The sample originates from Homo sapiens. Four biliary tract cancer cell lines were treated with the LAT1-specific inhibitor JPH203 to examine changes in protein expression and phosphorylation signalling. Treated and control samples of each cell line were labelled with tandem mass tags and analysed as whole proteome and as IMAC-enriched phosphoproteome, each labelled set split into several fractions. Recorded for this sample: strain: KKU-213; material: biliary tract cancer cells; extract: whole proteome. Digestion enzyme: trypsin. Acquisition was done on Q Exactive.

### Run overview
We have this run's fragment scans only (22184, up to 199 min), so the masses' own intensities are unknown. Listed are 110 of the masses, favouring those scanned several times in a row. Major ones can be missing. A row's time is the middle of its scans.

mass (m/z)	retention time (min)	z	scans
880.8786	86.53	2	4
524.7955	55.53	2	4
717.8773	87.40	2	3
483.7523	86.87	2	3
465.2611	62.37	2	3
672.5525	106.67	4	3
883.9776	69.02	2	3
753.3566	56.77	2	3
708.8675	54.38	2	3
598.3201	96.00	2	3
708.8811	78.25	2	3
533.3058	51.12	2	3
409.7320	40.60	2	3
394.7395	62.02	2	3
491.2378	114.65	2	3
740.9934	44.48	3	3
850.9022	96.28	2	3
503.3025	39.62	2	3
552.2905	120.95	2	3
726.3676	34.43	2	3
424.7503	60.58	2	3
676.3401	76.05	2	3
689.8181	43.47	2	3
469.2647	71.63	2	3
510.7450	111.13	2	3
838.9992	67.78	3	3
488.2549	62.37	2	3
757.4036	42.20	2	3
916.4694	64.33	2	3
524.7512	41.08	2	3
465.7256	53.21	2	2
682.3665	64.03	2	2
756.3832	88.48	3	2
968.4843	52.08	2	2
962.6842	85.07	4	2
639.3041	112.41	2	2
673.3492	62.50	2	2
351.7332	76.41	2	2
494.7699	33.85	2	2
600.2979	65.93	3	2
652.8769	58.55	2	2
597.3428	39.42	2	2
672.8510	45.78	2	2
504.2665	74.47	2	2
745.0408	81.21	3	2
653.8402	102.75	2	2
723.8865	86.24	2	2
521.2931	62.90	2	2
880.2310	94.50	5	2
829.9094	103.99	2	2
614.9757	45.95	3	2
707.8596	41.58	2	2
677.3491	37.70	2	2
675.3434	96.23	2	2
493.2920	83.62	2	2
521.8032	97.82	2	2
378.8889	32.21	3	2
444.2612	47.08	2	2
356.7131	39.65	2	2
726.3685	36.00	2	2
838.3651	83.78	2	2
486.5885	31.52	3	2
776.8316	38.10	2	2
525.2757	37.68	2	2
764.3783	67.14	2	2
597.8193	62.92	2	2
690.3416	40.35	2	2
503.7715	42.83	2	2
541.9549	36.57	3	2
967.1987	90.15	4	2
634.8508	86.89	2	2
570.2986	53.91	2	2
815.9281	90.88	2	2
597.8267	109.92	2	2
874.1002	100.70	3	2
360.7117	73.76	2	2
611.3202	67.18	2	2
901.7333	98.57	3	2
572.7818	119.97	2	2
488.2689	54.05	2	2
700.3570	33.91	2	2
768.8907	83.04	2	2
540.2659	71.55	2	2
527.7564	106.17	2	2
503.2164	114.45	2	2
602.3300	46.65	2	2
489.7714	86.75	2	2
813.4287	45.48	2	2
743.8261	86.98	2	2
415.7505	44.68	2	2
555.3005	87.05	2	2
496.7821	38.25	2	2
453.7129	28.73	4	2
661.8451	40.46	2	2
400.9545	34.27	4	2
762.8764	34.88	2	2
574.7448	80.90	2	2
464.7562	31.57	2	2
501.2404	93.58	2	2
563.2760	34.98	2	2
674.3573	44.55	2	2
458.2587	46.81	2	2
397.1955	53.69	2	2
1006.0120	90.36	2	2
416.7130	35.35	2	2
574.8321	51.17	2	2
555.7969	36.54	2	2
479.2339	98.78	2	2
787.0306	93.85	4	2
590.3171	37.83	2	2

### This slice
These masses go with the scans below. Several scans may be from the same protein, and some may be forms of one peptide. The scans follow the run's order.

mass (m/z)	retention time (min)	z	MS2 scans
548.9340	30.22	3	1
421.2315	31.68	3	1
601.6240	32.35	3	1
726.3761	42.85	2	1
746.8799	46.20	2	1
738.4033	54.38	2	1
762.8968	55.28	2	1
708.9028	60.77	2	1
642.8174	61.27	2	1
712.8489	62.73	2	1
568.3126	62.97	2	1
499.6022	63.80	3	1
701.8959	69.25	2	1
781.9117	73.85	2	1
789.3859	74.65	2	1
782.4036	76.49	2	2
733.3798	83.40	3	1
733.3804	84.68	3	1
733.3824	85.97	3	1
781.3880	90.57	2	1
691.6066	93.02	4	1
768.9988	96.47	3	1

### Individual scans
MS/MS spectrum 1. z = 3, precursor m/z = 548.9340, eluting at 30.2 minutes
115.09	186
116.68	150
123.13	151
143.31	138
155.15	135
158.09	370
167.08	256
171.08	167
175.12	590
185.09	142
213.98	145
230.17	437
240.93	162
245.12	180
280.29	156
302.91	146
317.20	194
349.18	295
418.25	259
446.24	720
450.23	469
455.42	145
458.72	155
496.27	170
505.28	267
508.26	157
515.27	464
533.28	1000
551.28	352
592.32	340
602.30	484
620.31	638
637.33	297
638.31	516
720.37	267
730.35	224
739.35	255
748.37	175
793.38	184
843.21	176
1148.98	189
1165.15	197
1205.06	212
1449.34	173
Suggested sequence: [TMT6plex]-SESSQTGTSTTSSR
Assignment confidence: near certain
Ions assigned:
y1-NH3+ 158.09
y1+ 175.12
tag ion 230.17
y2-NH3+ 245.12
b1+ 317.20
y3+ 349.18
a2+ 418.25
b2+ 446.24
y4+ 450.23
a3+ 505.28
b3-H2O+ 515.27
b3+ 533.28
y5+ 551.28
a4+ 592.32
b4-H2O+ 602.30
b4+ 620.31
y6+ 638.31
a5+ 720.37
b5-H2O+ 730.35
y7+ 739.35
b5+ 748.37

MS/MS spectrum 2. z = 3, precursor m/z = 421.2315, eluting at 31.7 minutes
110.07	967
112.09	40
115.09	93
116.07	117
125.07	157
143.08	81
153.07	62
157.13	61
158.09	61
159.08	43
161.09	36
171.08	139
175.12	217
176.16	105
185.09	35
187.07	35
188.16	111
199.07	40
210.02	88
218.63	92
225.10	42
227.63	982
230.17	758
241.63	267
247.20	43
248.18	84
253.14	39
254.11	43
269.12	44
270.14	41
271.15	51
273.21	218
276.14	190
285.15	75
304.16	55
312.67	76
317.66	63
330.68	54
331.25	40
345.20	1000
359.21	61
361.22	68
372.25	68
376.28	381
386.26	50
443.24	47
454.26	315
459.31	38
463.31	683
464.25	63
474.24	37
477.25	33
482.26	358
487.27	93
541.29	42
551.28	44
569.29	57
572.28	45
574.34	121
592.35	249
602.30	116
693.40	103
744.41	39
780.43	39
Suggested sequence: [TMT6plex]-DHSTESK[TMT6plex]
Assignment confidence: near certain
Ions assigned:
imm H 110.07
int. HS 225.10
tag ion 230.17
b2++ 241.63
b3-H2O++ 276.14
b3++ 285.15
b1+ 345.20
y1+ 376.28
a2+ 454.26
y2+ 463.31
b2-H2O+ 464.25
b2+ 482.26
a3+ 541.29
b3-H2O+ 551.28
b3+ 569.29
y3-H2O+ 574.34
y3+ 592.35
y4+ 693.40
y5+ 780.43

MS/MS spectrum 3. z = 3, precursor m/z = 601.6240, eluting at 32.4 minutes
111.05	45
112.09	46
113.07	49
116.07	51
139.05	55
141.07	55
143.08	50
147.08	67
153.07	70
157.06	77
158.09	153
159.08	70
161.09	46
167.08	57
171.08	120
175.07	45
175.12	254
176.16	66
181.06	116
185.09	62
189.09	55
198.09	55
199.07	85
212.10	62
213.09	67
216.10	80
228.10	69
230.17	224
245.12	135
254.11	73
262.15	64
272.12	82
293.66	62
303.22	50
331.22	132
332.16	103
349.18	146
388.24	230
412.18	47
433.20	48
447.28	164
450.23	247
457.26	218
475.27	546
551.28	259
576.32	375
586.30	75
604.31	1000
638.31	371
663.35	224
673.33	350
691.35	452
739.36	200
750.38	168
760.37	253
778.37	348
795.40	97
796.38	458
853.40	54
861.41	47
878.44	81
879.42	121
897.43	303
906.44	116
Against scan 1, the neutral mass is about 158.07 Da heavier. Shared peaks include that scan's y1+, y3+, y4+, y5+, y6+ and y7+. Shifted by that mass: scan 1's b1+ to 475.27 (b3+ here), b2+ to 604.31 (b4+ here), b3+ to 691.35 (b5+ here), b4+ to 778.37 (b6+ here), b5+ to 906.44 (b7+ here).
Suggested sequence: [TMT6plex]-TGSESSQTGTSTTSSR
Assignment confidence: near certain
Ions assigned:
imm R-NH3 112.09
int. TG-H2O 141.07
int. SS-CO 147.08
int. SS-H2O 157.06
y1-NH3+ 158.09
int. TG 159.08
int. TS-CO 161.09
int. TS-H2O 171.08
int. SS 175.07
y1+ 175.12
int. TS 189.09
int. SQ-H2O 198.09
int. SQ 216.10
tag ion 230.17
y2-NH3+ 245.12
y2+ 262.15
a1+ 303.22
b1+ 331.22
y3-NH3+ 332.16
y3+ 349.18
b2+ 388.24
y4-NH3+ 433.20
a3+ 447.28
y4+ 450.23
b3-H2O+ 457.26
b3+ 475.27
y5+ 551.28
a4+ 576.32
b4-H2O+ 586.30
b4+ 604.31
y6+ 638.31
a5+ 663.35
b5-H2O+ 673.33
b5+ 691.35
y7+ 739.36
a6+ 750.38
b6-H2O+ 760.37
b6+ 778.37
y8+ 796.38
a7+ 878.44
y9-H2O+ 879.42
y9+ 897.43
b7+ 906.44

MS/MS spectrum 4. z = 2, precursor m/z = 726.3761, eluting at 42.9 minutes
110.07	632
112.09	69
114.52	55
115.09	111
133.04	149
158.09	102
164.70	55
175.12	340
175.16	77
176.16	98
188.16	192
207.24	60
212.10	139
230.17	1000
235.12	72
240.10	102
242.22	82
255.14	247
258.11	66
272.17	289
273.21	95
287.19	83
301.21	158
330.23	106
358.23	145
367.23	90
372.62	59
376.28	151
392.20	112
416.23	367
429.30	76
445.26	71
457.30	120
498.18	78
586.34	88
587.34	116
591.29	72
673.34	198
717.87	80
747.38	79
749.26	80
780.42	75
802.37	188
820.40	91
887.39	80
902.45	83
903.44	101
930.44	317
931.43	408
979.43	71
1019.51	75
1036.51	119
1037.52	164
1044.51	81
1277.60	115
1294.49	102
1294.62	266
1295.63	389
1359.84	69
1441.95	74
Suggested sequence: [TMT6plex]-ADQEEQIHPR
Assignment confidence: near certain
Ions assigned:
imm H 110.07
imm R-NH3 112.09
y1-NH3+ 158.09
y1+ 175.12
tag ion 230.17
y2-NH3+ 255.14
y2+ 272.17
a1+ 273.21
b1+ 301.21
y3-NH3+ 392.20
b2+ 416.23
b4+ 673.34
b5+ 802.37
a6+ 902.45
b6+ 930.44
y8+ 1036.51

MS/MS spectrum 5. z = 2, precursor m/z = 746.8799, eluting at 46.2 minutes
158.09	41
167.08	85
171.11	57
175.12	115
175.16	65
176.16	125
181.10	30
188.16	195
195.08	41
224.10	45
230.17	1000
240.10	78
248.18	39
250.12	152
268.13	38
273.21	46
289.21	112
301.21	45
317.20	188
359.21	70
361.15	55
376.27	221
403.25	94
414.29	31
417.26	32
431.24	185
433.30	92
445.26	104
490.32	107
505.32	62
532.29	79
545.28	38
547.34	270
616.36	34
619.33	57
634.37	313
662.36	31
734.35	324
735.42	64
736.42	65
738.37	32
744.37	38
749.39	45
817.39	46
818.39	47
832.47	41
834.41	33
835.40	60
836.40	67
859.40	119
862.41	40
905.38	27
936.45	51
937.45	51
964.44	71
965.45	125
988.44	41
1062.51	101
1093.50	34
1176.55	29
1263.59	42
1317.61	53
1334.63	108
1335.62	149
Suggested sequence: [TMT6plex]-SNPSEN[Deamidated]EEK[TMT6plex]
Assignment confidence: near certain
Ions assigned:
tag ion 230.17
a1+ 289.21
b1+ 317.20
y1+ 376.27
a2+ 403.25
b2+ 431.24
y2+ 505.32
parent-NH3++ 738.37
b5+ 744.37
y4+ 749.39
b6+ 859.40
b7+ 988.44
y7+ 1062.51
y8+ 1176.55

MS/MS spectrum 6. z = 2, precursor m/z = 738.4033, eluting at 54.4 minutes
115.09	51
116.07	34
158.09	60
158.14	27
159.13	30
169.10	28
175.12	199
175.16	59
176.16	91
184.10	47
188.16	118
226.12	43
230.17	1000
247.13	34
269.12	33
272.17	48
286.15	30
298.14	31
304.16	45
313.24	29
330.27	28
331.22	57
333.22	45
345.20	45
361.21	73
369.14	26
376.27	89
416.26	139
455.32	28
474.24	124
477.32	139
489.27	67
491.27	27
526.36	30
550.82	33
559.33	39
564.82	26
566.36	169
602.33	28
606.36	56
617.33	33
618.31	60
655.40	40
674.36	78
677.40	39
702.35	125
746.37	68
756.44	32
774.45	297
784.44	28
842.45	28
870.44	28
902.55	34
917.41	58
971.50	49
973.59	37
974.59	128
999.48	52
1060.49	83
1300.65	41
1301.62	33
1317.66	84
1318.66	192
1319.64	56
Suggested sequence: [TMT6plex]-EDK[Succinyl]PAETK[TMT6plex]
Assignment confidence: very likely
Ions assigned:
tag ion 230.17
int. PAE 298.14
a1+ 331.22
y1+ 376.27
b2+ 474.24
y2+ 477.32
y3+ 606.36
y4+ 677.40
b3+ 702.35
y5-H2O+ 756.44
y5+ 774.45
b5+ 870.44
b6+ 999.48

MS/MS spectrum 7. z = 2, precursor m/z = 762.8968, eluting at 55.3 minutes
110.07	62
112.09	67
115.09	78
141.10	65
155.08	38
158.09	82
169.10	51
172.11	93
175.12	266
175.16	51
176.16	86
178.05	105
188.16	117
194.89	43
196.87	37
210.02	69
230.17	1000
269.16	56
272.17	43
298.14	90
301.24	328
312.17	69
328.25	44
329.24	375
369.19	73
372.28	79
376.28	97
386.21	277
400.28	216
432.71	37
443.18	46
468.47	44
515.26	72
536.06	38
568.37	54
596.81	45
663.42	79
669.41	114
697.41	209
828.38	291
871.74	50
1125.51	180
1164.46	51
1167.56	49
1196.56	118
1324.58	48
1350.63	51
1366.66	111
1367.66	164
Suggested sequence: [TMT6plex]-VAPAQ[Deamidated]PSEEGPGR
Assignment confidence: near certain
Ions assigned:
imm R-NH3 112.09
int. AP-CO 141.10
int. GP 155.08
y1-NH3+ 158.09
int. AP 169.10
y1+ 175.12
tag ion 230.17
int. PAQ[Deamidated] 298.14
a1+ 301.24
y3-NH3+ 312.17
b1+ 329.24
y4-NH3+ 369.19
a2+ 372.28
y4+ 386.21
b2+ 400.28
int. Q[Deamidated]PSE 443.18
y5+ 515.26
b4+ 568.37
a5+ 669.41
b5+ 697.41
y8+ 828.38
y11+ 1125.51
y12+ 1196.56

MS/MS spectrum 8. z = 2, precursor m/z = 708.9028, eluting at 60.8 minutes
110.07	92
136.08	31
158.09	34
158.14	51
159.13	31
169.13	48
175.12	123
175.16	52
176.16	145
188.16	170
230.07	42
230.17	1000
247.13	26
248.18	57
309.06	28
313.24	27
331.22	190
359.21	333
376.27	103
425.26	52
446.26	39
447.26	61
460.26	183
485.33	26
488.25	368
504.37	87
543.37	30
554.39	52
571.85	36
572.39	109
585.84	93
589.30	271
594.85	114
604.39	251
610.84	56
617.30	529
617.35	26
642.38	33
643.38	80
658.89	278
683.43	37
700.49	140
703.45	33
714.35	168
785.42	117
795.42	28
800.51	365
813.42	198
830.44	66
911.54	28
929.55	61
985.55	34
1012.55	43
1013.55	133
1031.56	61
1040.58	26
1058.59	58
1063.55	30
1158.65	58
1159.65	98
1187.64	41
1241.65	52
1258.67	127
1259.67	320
Suggested sequence: [TMT6plex]-EEDIEVPK[TMT6plex]
Assignment confidence: very likely
Ions assigned:
tag ion 230.17
a1+ 331.22
b1+ 359.21
y1+ 376.27
a2+ 460.26
b2+ 488.25
y3-H2O+ 554.39
y3+ 572.39
y4-H2O+ 683.43
y6-H2O+ 911.54
y6+ 929.55
y7-H2O+ 1040.58
y7+ 1058.59

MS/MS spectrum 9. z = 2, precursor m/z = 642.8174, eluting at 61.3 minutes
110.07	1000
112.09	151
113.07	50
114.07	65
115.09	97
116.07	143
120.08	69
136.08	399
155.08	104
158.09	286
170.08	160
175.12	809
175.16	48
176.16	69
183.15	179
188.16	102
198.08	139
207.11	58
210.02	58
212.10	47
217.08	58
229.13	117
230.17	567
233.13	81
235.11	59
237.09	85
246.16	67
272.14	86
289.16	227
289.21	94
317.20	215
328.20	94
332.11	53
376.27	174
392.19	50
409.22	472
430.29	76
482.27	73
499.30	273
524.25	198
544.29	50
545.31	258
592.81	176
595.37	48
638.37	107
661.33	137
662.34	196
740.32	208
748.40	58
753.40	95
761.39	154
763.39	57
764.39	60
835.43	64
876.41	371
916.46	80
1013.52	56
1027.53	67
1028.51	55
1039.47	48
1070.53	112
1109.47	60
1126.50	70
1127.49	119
Suggested sequence: [TMT6plex]-SIDTDDYAR
Assignment confidence: near certain
Ions assigned:
imm R-NH3 112.09
imm Y 136.08
y1-NH3+ 158.09
y1+ 175.12
y2-NH3+ 229.13
tag ion 230.17
y2+ 246.16
a1+ 289.21
b1+ 317.20
int. DTD 332.11
y3-NH3+ 392.19
y3+ 409.22
b2+ 430.29
y4+ 524.25
b3+ 545.31
y6+ 740.32
b5+ 761.39
b6+ 876.41
b7+ 1039.47

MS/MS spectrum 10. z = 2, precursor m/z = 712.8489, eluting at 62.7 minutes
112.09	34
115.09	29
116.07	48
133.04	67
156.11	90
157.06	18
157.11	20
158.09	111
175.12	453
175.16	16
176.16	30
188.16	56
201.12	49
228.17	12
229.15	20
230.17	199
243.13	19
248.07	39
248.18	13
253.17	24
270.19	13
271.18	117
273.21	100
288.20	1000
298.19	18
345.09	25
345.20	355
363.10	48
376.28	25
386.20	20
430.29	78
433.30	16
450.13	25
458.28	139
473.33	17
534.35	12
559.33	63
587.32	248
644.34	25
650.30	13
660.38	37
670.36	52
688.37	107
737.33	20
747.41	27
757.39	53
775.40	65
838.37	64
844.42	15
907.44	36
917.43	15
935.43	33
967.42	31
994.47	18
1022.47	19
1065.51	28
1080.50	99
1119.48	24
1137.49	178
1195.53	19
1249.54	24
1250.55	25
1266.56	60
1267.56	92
Suggested sequence: [TMT6plex]-DLETSC[Carbamidomethyl]SDIR
Assignment confidence: near certain
Ions assigned:
imm R-NH3 112.09
imm C(cam) 133.04
y1-H2O+ 157.11
y1-NH3+ 158.09
y1+ 175.12
tag ion 230.17
int. LE 243.13
int. SC[Carbamidomethyl] 248.07
y2-H2O+ 270.19
y2-NH3+ 271.18
y2+ 288.20
int. C[Carbamidomethyl]SD-H2O 345.09
b1+ 345.20
int. C[Carbamidomethyl]SD 363.10
y3-NH3+ 386.20
a2+ 430.29
int. SC[Carbamidomethyl]SD 450.13
b2+ 458.28
a3+ 559.33
b3+ 587.32
y5+ 650.30
a4+ 660.38
b4-H2O+ 670.36
b4+ 688.37
y6+ 737.33
a5+ 747.41
b5-H2O+ 757.39
b5+ 775.40
y7+ 838.37
a6+ 907.44
b6-H2O+ 917.43
b6+ 935.43
y8+ 967.42
a7+ 994.47
b7+ 1022.47
y9+ 1080.50
b8-H2O+ 1119.48
b8+ 1137.49

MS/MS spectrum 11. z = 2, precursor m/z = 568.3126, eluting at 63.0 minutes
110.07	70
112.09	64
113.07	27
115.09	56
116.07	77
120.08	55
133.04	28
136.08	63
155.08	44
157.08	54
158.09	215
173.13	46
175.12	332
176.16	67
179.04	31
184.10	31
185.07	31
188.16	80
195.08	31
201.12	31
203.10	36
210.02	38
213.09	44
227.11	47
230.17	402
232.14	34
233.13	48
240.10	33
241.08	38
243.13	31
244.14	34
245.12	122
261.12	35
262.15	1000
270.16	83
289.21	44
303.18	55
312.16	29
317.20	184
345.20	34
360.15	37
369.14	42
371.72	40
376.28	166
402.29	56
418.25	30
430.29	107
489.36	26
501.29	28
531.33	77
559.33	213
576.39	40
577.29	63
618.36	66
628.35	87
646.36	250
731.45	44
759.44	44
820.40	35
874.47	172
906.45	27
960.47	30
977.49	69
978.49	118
Suggested sequence: [TMT6plex]-SLESIN[Deamidated]SR
Assignment confidence: near certain
Ions assigned:
imm R-NH3 112.09
y1-NH3+ 158.09
int. SI-CO 173.13
y1+ 175.12
int. SI 201.12
tag ion 230.17
int. LE 243.13
y2-H2O+ 244.14
y2-NH3+ 245.12
y2+ 262.15
a1+ 289.21
b1+ 317.20
y3-NH3+ 360.15
a2+ 402.29
b2+ 430.29
a3+ 531.33
b3+ 559.33
y5+ 577.29
a4+ 618.36
b4-H2O+ 628.35
b4+ 646.36
a5+ 731.45
b5+ 759.44
b6+ 874.47

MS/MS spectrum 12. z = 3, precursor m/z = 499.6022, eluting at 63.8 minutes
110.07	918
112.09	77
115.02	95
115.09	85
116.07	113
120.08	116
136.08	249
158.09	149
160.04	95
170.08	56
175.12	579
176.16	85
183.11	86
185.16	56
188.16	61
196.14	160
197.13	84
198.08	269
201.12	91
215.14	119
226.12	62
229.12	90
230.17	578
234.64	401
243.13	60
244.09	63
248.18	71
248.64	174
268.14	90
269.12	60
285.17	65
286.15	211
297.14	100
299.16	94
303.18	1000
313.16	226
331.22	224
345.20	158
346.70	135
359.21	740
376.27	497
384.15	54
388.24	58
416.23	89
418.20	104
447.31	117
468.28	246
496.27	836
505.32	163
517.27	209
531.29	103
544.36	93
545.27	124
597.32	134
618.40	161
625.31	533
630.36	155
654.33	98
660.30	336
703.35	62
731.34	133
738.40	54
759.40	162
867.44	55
Suggested sequence: [TMT6plex]-EHEIEVIDQR
Assignment confidence: near certain
Ions assigned:
imm H 110.07
imm R-NH3 112.09
y1-NH3+ 158.09
y1+ 175.12
int. EV-CO 201.12
int. EI-CO 215.14
int. EV 229.12
tag ion 230.17
int. EI 243.13
int. DQ 244.09
b2++ 248.64
y2-H2O+ 285.17
y2-NH3+ 286.15
y2+ 303.18
b3++ 313.16
a1+ 331.22
b1+ 359.21
y3+ 418.20
a2+ 468.28
b2+ 496.27
y4+ 531.29
a3+ 597.32
b3+ 625.31
y5+ 630.36
b4+ 738.40
y6+ 759.40
b5+ 867.44

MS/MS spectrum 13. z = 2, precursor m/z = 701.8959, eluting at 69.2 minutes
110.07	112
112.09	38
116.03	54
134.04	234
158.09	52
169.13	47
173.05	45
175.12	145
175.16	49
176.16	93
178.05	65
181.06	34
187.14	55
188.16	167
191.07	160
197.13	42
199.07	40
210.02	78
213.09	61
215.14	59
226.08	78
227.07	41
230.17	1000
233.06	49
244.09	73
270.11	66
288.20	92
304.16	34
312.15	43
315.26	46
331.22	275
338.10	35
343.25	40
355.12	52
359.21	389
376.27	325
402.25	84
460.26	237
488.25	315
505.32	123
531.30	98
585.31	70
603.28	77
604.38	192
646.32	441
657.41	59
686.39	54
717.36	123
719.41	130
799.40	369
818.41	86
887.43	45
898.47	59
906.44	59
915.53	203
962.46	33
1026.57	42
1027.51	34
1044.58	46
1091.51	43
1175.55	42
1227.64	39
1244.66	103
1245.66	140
Suggested sequence: [TMT6plex]-EEPVDVEK[TMT6plex]
Assignment confidence: near certain
Ions assigned:
tag ion 230.17
int. PVD 312.15
a1+ 331.22
b1+ 359.21
y1+ 376.27
a2+ 460.26
b2+ 488.25
y2+ 505.32
b3+ 585.31
y3+ 604.38
y4+ 719.41
b5+ 799.40
b6+ 898.47
y6+ 915.53
y7-H2O+ 1026.57
b7+ 1027.51
y7+ 1044.58

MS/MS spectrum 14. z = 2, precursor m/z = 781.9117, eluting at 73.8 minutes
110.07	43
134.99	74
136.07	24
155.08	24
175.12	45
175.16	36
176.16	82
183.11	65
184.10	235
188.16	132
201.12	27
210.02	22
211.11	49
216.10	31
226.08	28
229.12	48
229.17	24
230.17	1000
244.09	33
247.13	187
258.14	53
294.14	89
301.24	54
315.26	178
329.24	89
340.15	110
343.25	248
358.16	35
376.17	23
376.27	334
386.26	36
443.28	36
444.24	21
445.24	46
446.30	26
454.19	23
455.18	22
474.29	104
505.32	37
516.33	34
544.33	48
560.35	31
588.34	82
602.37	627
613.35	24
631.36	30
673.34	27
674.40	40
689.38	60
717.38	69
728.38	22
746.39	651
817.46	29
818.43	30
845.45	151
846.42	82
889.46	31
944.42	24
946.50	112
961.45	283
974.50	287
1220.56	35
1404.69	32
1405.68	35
Suggested sequence: [TMT6plex]-IMNEEDPEK[TMT6plex]
Assignment confidence: near certain
Ions assigned:
tag ion 230.17
a1+ 315.26
b1+ 343.25
y1+ 376.27
a2+ 446.30
b2+ 474.29
y2+ 505.32
a3+ 560.35
b3+ 588.34
y3+ 602.37
a4+ 689.38
b4+ 717.38
a5+ 818.43
b5+ 846.42
b6-NH3+ 944.42
b6+ 961.45
y8+ 1220.56

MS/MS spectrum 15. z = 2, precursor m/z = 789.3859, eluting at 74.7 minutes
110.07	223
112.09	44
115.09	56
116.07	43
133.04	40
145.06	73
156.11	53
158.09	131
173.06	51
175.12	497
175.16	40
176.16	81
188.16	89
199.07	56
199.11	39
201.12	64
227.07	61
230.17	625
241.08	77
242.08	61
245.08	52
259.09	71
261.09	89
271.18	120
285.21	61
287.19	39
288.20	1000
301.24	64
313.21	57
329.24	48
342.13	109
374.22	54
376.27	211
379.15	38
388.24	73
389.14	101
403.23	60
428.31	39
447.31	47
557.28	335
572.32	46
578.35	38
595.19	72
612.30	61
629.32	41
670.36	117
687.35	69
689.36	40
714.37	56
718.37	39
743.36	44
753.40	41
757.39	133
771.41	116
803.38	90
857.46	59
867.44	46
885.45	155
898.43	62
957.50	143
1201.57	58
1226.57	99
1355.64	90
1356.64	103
Suggested sequence: [TMT6plex]-M[Oxidation]EDLTNPEDIR
Assignment confidence: near certain
Ions assigned:
imm R-NH3 112.09
y1-NH3+ 158.09
y1+ 175.12
tag ion 230.17
y2-NH3+ 271.18
y2+ 288.20
int. PED 342.13
y3+ 403.23
b3-CH4SO+ 557.28
y5-NH3+ 612.30
y5+ 629.32
b4-CH4SO+ 670.36
y6+ 743.36
parent-CH4SO++ 757.39
b5-CH4SO+ 771.41
b6-CH4SO+ 885.45
y8+ 957.50
y10+ 1201.57
b9-CH4SO+ 1226.57

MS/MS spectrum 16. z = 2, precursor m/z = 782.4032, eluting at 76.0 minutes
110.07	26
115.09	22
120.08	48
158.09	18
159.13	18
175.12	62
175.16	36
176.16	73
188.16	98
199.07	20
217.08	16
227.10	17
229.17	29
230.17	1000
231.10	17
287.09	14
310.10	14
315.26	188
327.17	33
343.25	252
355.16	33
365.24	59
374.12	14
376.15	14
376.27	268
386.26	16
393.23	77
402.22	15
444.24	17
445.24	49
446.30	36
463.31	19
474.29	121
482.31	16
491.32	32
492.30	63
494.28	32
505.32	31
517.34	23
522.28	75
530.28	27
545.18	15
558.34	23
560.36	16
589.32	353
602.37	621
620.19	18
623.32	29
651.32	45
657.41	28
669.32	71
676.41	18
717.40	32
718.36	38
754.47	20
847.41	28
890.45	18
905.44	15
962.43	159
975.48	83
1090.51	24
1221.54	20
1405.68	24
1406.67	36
Against scan 14, this peptide measures about 0.98 Da heavier. The peaks in common include scan 14's b1+, b2+, y1+, y2+ and y3+. Shifted by that mass: that scan's b3+ to 589.32, b4+ to 718.36, b5+ to 847.41, b6+ to 962.43, y8+ to 1221.54.
Suggested sequence: [TMT6plex]-IMN[Deamidated]EEDPEK[TMT6plex]
Assignment confidence: near certain
Ions assigned:
int. PE 227.10
tag ion 230.17
a1+ 315.26
b1+ 343.25
int. N[Deamidated]EE 374.12
y1+ 376.27
a2+ 446.30
b2+ 474.29
y2+ 505.32
b3+ 589.32
y3+ 602.37
y4+ 717.40
b4+ 718.36
b5+ 847.41
b6+ 962.43
y6+ 975.48
y7+ 1090.51
y8+ 1221.54

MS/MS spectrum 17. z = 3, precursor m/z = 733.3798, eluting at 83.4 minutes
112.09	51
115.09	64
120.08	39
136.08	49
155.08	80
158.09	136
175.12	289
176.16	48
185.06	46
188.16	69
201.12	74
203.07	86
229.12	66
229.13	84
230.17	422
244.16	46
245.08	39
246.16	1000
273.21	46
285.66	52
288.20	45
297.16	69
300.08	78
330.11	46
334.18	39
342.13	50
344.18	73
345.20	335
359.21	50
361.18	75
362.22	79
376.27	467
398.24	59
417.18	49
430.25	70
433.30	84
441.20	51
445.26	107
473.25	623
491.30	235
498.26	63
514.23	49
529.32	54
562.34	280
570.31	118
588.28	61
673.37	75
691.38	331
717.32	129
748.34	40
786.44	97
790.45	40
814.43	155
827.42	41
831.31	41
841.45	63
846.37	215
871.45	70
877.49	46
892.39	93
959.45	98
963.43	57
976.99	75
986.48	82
Suggested sequence: [TMT6plex]-N[Deamidated]ENEEILERPAQLAN[Deamidated]AR
Assignment confidence: toss-up
Competing matches: [TMT6plex]-NEN[Deamidated]EEILERPAQLAN[Deamidated]AR, toss-up
Localization is not certain.
Ions assigned, taking the likeliest candidate:
imm R-NH3 112.09
y1-NH3+ 158.09
y1+ 175.12
y2-NH3+ 229.13
tag ion 230.17
y2+ 246.16
int. PAQ 297.16
b1+ 345.20
y3+ 361.18
b3+ 588.28
b4+ 717.32
b12++ 827.42
y8+ 841.45
b5+ 846.37
b6+ 959.45
b15++ 976.99

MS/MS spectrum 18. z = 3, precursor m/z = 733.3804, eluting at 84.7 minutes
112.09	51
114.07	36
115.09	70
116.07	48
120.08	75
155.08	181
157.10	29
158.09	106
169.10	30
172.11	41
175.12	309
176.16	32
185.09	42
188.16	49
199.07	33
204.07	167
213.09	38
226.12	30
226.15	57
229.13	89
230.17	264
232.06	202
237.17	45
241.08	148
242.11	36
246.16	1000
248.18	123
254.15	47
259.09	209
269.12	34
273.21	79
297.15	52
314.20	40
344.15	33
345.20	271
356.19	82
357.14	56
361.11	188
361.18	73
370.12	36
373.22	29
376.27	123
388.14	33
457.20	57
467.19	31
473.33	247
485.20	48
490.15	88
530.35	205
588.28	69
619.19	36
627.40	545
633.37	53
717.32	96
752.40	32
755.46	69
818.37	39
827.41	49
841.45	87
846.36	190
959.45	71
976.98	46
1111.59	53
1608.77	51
Suggested sequence: [TMT6plex]-N[Deamidated]ENEEILERPAQLAN[Deamidated]AR
Assignment confidence: very likely
Ions assigned:
imm R-NH3 112.09
y1-NH3+ 158.09
y1+ 175.12
y2-NH3+ 229.13
tag ion 230.17
y2+ 246.16
int. PAQ 297.15
y3-NH3+ 344.15
b1+ 345.20
y3+ 361.18
b3+ 588.28
b4+ 717.32
a5+ 818.37
b12++ 827.41
y8+ 841.45
b5+ 846.36
b6+ 959.45
b15++ 976.98

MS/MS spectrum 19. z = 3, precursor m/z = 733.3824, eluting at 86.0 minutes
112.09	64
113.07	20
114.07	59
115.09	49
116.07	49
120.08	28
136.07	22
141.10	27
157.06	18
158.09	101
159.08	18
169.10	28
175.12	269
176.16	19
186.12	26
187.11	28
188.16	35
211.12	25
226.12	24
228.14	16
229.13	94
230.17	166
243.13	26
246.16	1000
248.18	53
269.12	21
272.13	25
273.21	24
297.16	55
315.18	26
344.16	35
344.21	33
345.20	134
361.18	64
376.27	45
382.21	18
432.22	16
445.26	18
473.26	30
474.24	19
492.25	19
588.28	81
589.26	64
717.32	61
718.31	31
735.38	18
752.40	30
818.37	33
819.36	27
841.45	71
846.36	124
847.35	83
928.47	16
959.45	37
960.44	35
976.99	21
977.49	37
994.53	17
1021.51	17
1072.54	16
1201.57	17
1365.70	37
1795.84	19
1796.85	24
The same precursor as scan 18. The peaks in common include scan 18's b4+, b5+, b6+, b15++, y1+, y2+, y3+ and y8+.
Suggested sequence: [TMT6plex]-N[Deamidated]ENEEILERPAQLAN[Deamidated]AR
Assignment confidence: likely
Competing matches: [TMT6plex]-NEN[Deamidated]EEILERPAQLAN[Deamidated]AR, long shot
Localization is not certain.
Ions assigned, taking the likeliest candidate:
imm R-NH3 112.09
int. PA-CO 141.10
y1-NH3+ 158.09
int. PA 169.10
y1+ 175.12
y2-H2O+ 228.14
y2-NH3+ 229.13
tag ion 230.17
int. EI 243.13
y2+ 246.16
int. PAQ 297.16
y3-NH3+ 344.16
b1+ 345.20
y3+ 361.18
y4+ 432.22
b2+ 474.24
b3+ 588.28
b4+ 717.32
a5+ 818.37
y8+ 841.45
b5+ 846.36
b6+ 959.45
b15++ 976.99
b15++ M+1 977.49
b7+ 1072.54
b8+ 1201.57

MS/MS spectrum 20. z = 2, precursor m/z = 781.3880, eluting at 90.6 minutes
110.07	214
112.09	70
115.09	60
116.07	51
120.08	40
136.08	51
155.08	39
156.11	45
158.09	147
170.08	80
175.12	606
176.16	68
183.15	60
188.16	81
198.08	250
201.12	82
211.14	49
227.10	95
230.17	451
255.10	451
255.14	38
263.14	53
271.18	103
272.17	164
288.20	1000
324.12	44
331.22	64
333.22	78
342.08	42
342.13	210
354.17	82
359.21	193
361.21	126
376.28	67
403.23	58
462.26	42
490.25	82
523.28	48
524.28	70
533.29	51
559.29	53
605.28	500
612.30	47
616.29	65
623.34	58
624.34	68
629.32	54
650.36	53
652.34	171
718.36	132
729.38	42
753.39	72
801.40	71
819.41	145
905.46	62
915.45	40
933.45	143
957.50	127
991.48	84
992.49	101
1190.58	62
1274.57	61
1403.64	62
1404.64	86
Compared with scan 15, the neutral mass is about 16.00 Da lighter. Shared peaks include that scan's y1+, y2+, y3+, y5+ and y8+.
Suggested sequence: [TMT6plex]-MEDLTNPEDIR
Assignment confidence: near certain
Ions assigned:
imm R-NH3 112.09
y1-NH3+ 158.09
y1+ 175.12
int. PE 227.10
tag ion 230.17
y2-NH3+ 271.18
y2+ 288.20
int. PED-H2O 324.12
a1+ 333.22
int. PED 342.13
b1+ 361.21
y3+ 403.23
a2+ 462.26
b2+ 490.25
b3+ 605.28
y5-NH3+ 612.30
y5+ 629.32
b4+ 718.36
b5-H2O+ 801.40
b5+ 819.41
a6+ 905.46
b6-H2O+ 915.45
b6+ 933.45
y8+ 957.50
b9+ 1274.57

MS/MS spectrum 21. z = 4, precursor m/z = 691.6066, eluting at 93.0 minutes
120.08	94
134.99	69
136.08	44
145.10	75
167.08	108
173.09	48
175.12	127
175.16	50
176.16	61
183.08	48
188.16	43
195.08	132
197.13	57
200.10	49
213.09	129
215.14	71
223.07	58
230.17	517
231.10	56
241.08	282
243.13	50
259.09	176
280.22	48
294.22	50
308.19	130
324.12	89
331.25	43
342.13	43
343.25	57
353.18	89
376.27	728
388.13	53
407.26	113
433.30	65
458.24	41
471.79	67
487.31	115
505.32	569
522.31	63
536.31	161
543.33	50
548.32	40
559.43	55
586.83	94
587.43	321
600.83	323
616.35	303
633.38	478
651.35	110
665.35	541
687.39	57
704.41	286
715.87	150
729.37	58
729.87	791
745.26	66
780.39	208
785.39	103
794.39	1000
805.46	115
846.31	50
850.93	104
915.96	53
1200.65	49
Suggested sequence: [TMT6plex]-K[TMT6plex]PEEEEEEELEETAQEK[TMT6plex]
Assignment confidence: near certain
Ions assigned:
int. TA-CO 145.10
int. TA 173.09
int. AQ 200.10
int. ET-H2O 213.09
int. EL-CO 215.14
tag ion 230.17
int. ET 231.10
int. EE-H2O 241.08
int. EL 243.13
int. EE 259.09
b1++ 294.22
y3-H2O++ 308.19
y1+ 376.27
int. EEE 388.13
b3++ 407.26
b4++ 471.79
y2-H2O+ 487.31
y2+ 505.32
b5++ 536.31
a1+ 559.43
b1+ 587.43
b6++ 600.83
y3-NH3+ 616.35
y3+ 633.38
b7++ 665.35
y4-NH3+ 687.39
y4+ 704.41
b8++ 729.87
b9-H2O++ 785.39
b9++ 794.39
y5+ 805.46
b10++ 850.93
b6+ 1200.65

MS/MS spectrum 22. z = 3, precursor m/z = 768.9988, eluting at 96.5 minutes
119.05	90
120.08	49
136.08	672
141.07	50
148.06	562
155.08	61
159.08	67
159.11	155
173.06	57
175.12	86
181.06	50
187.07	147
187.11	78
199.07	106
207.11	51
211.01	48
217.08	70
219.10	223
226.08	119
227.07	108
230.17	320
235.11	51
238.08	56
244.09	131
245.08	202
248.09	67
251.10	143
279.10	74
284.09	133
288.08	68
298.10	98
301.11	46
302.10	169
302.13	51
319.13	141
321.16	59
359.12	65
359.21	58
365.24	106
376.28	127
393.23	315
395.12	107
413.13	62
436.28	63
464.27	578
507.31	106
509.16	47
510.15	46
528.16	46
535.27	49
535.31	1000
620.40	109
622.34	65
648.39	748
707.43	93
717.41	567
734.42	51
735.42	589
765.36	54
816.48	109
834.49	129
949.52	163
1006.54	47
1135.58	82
Suggested sequence: [TMT6plex]-YAALSVDGEDENEGEDYAE
Assignment confidence: near certain
Ions assigned:
imm Y 136.08
y1+ 148.06
int. GE-CO 159.08
int. SV-CO 159.11
int. DG 173.06
int. GE 187.07
int. SV 187.11
int. YA-CO 207.11
int. ED-CO 217.08
y2+ 219.10
int. EN-H2O 226.08
int. ED-H2O 227.07
tag ion 230.17
int. YA 235.11
int. EN 244.09
int. ED 245.08
int. DY-CO 251.10
int. DY 279.10
int. DGE-H2O 284.09
int. NEG 301.11
int. DGE 302.10
int. SVD 302.13
int. DEN 359.12
a1+ 365.24
b1+ 393.23
a2+ 436.28
b2+ 464.27
a3+ 507.31
b3+ 535.31
a4+ 620.40
b4+ 648.39
a5+ 707.43
b5-H2O+ 717.41
b5+ 735.42
b6-H2O+ 816.48
b6+ 834.49
b7+ 949.52
b8+ 1006.54
b9+ 1135.58

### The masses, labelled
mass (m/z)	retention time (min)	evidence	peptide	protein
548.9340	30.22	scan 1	[TMT6plex]-SESSQTGTSTTSSR	EIF4B
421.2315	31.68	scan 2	[TMT6plex]-DHSTESK[TMT6plex]	LIMA1
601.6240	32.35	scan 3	[TMT6plex]-TGSESSQTGTSTTSSR	EIF4B
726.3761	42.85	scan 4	[TMT6plex]-ADQEEQIHPR	LIMA1
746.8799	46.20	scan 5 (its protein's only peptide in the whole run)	[TMT6plex]-SNPSEN[Deamidated]EEK[TMT6plex]	DNAJC3 (rests on one peptide)
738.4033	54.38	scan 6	[TMT6plex]-EDK[Succinyl]PAETK[TMT6plex]	LIMA1
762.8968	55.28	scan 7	[TMT6plex]-VAPAQ[Deamidated]PSEEGPGR	EIF4B
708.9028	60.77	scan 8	[TMT6plex]-EEDIEVPK[TMT6plex]	DICER1
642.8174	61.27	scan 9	[TMT6plex]-SIDTDDYAR	HERC2
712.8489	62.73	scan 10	[TMT6plex]-DLETSC[Carbamidomethyl]SDIR	DCTN1
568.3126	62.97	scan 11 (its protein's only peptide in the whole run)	[TMT6plex]-SLESIN[Deamidated]SR	RPL30 (rests on one peptide)
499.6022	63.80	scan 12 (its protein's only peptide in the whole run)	[TMT6plex]-EHEIEVIDQR	YEATS2 (rests on one peptide)
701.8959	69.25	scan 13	[TMT6plex]-EEPVDVEK[TMT6plex]	HERC2 (or a close relative)
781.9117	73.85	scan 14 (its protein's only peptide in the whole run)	[TMT6plex]-IMNEEDPEK[TMT6plex]	CCDC47 (rests on one peptide)
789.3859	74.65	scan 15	[TMT6plex]-M[Oxidation]EDLTNPEDIR	BMS1
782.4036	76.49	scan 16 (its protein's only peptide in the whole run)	[TMT6plex]-IMN[Deamidated]EEDPEK[TMT6plex]	CCDC47 (rests on one peptide)
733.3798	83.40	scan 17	[TMT6plex]-N[Deamidated]ENEEILERPAQLAN[Deamidated]AR (site uncertain)	LIMA1
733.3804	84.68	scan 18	[TMT6plex]-N[Deamidated]ENEEILERPAQLAN[Deamidated]AR	LIMA1
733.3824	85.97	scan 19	[TMT6plex]-N[Deamidated]ENEEILERPAQLAN[Deamidated]AR (site uncertain)	LIMA1
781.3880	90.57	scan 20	[TMT6plex]-MEDLTNPEDIR	BMS1
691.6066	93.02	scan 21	[TMT6plex]-K[TMT6plex]PEEEEEEELEETAQEK[TMT6plex]	RRP9
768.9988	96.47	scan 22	[TMT6plex]-YAALSVDGEDENEGEDYAE	EIF4B

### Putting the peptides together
- Scans 1, 3, 7 and 22: 4 peptides of Eukaryotic translation initiation factor 4B (EIF4B, P23588). These scans cover residues 420-435, 512-524 and 593-611 of its 611 residues.
- Scans 2, 4, 6, 17, 18 and 19: 4 peptides of LIM domain and actin-binding protein 1 (LIMA1, Q9UHB6). These scans cover residues 118-127, 153-159, 469-485 and 519-526 of its 759 residues.
- Scans 9 and 13: 2 peptides of E3 ubiquitin-protein ligase HERC2 (HERC2, O95714). These scans cover residues 1646-1653 and 4790-4798 of its 4834 residues. 1 of the peptides could also come from a close relative.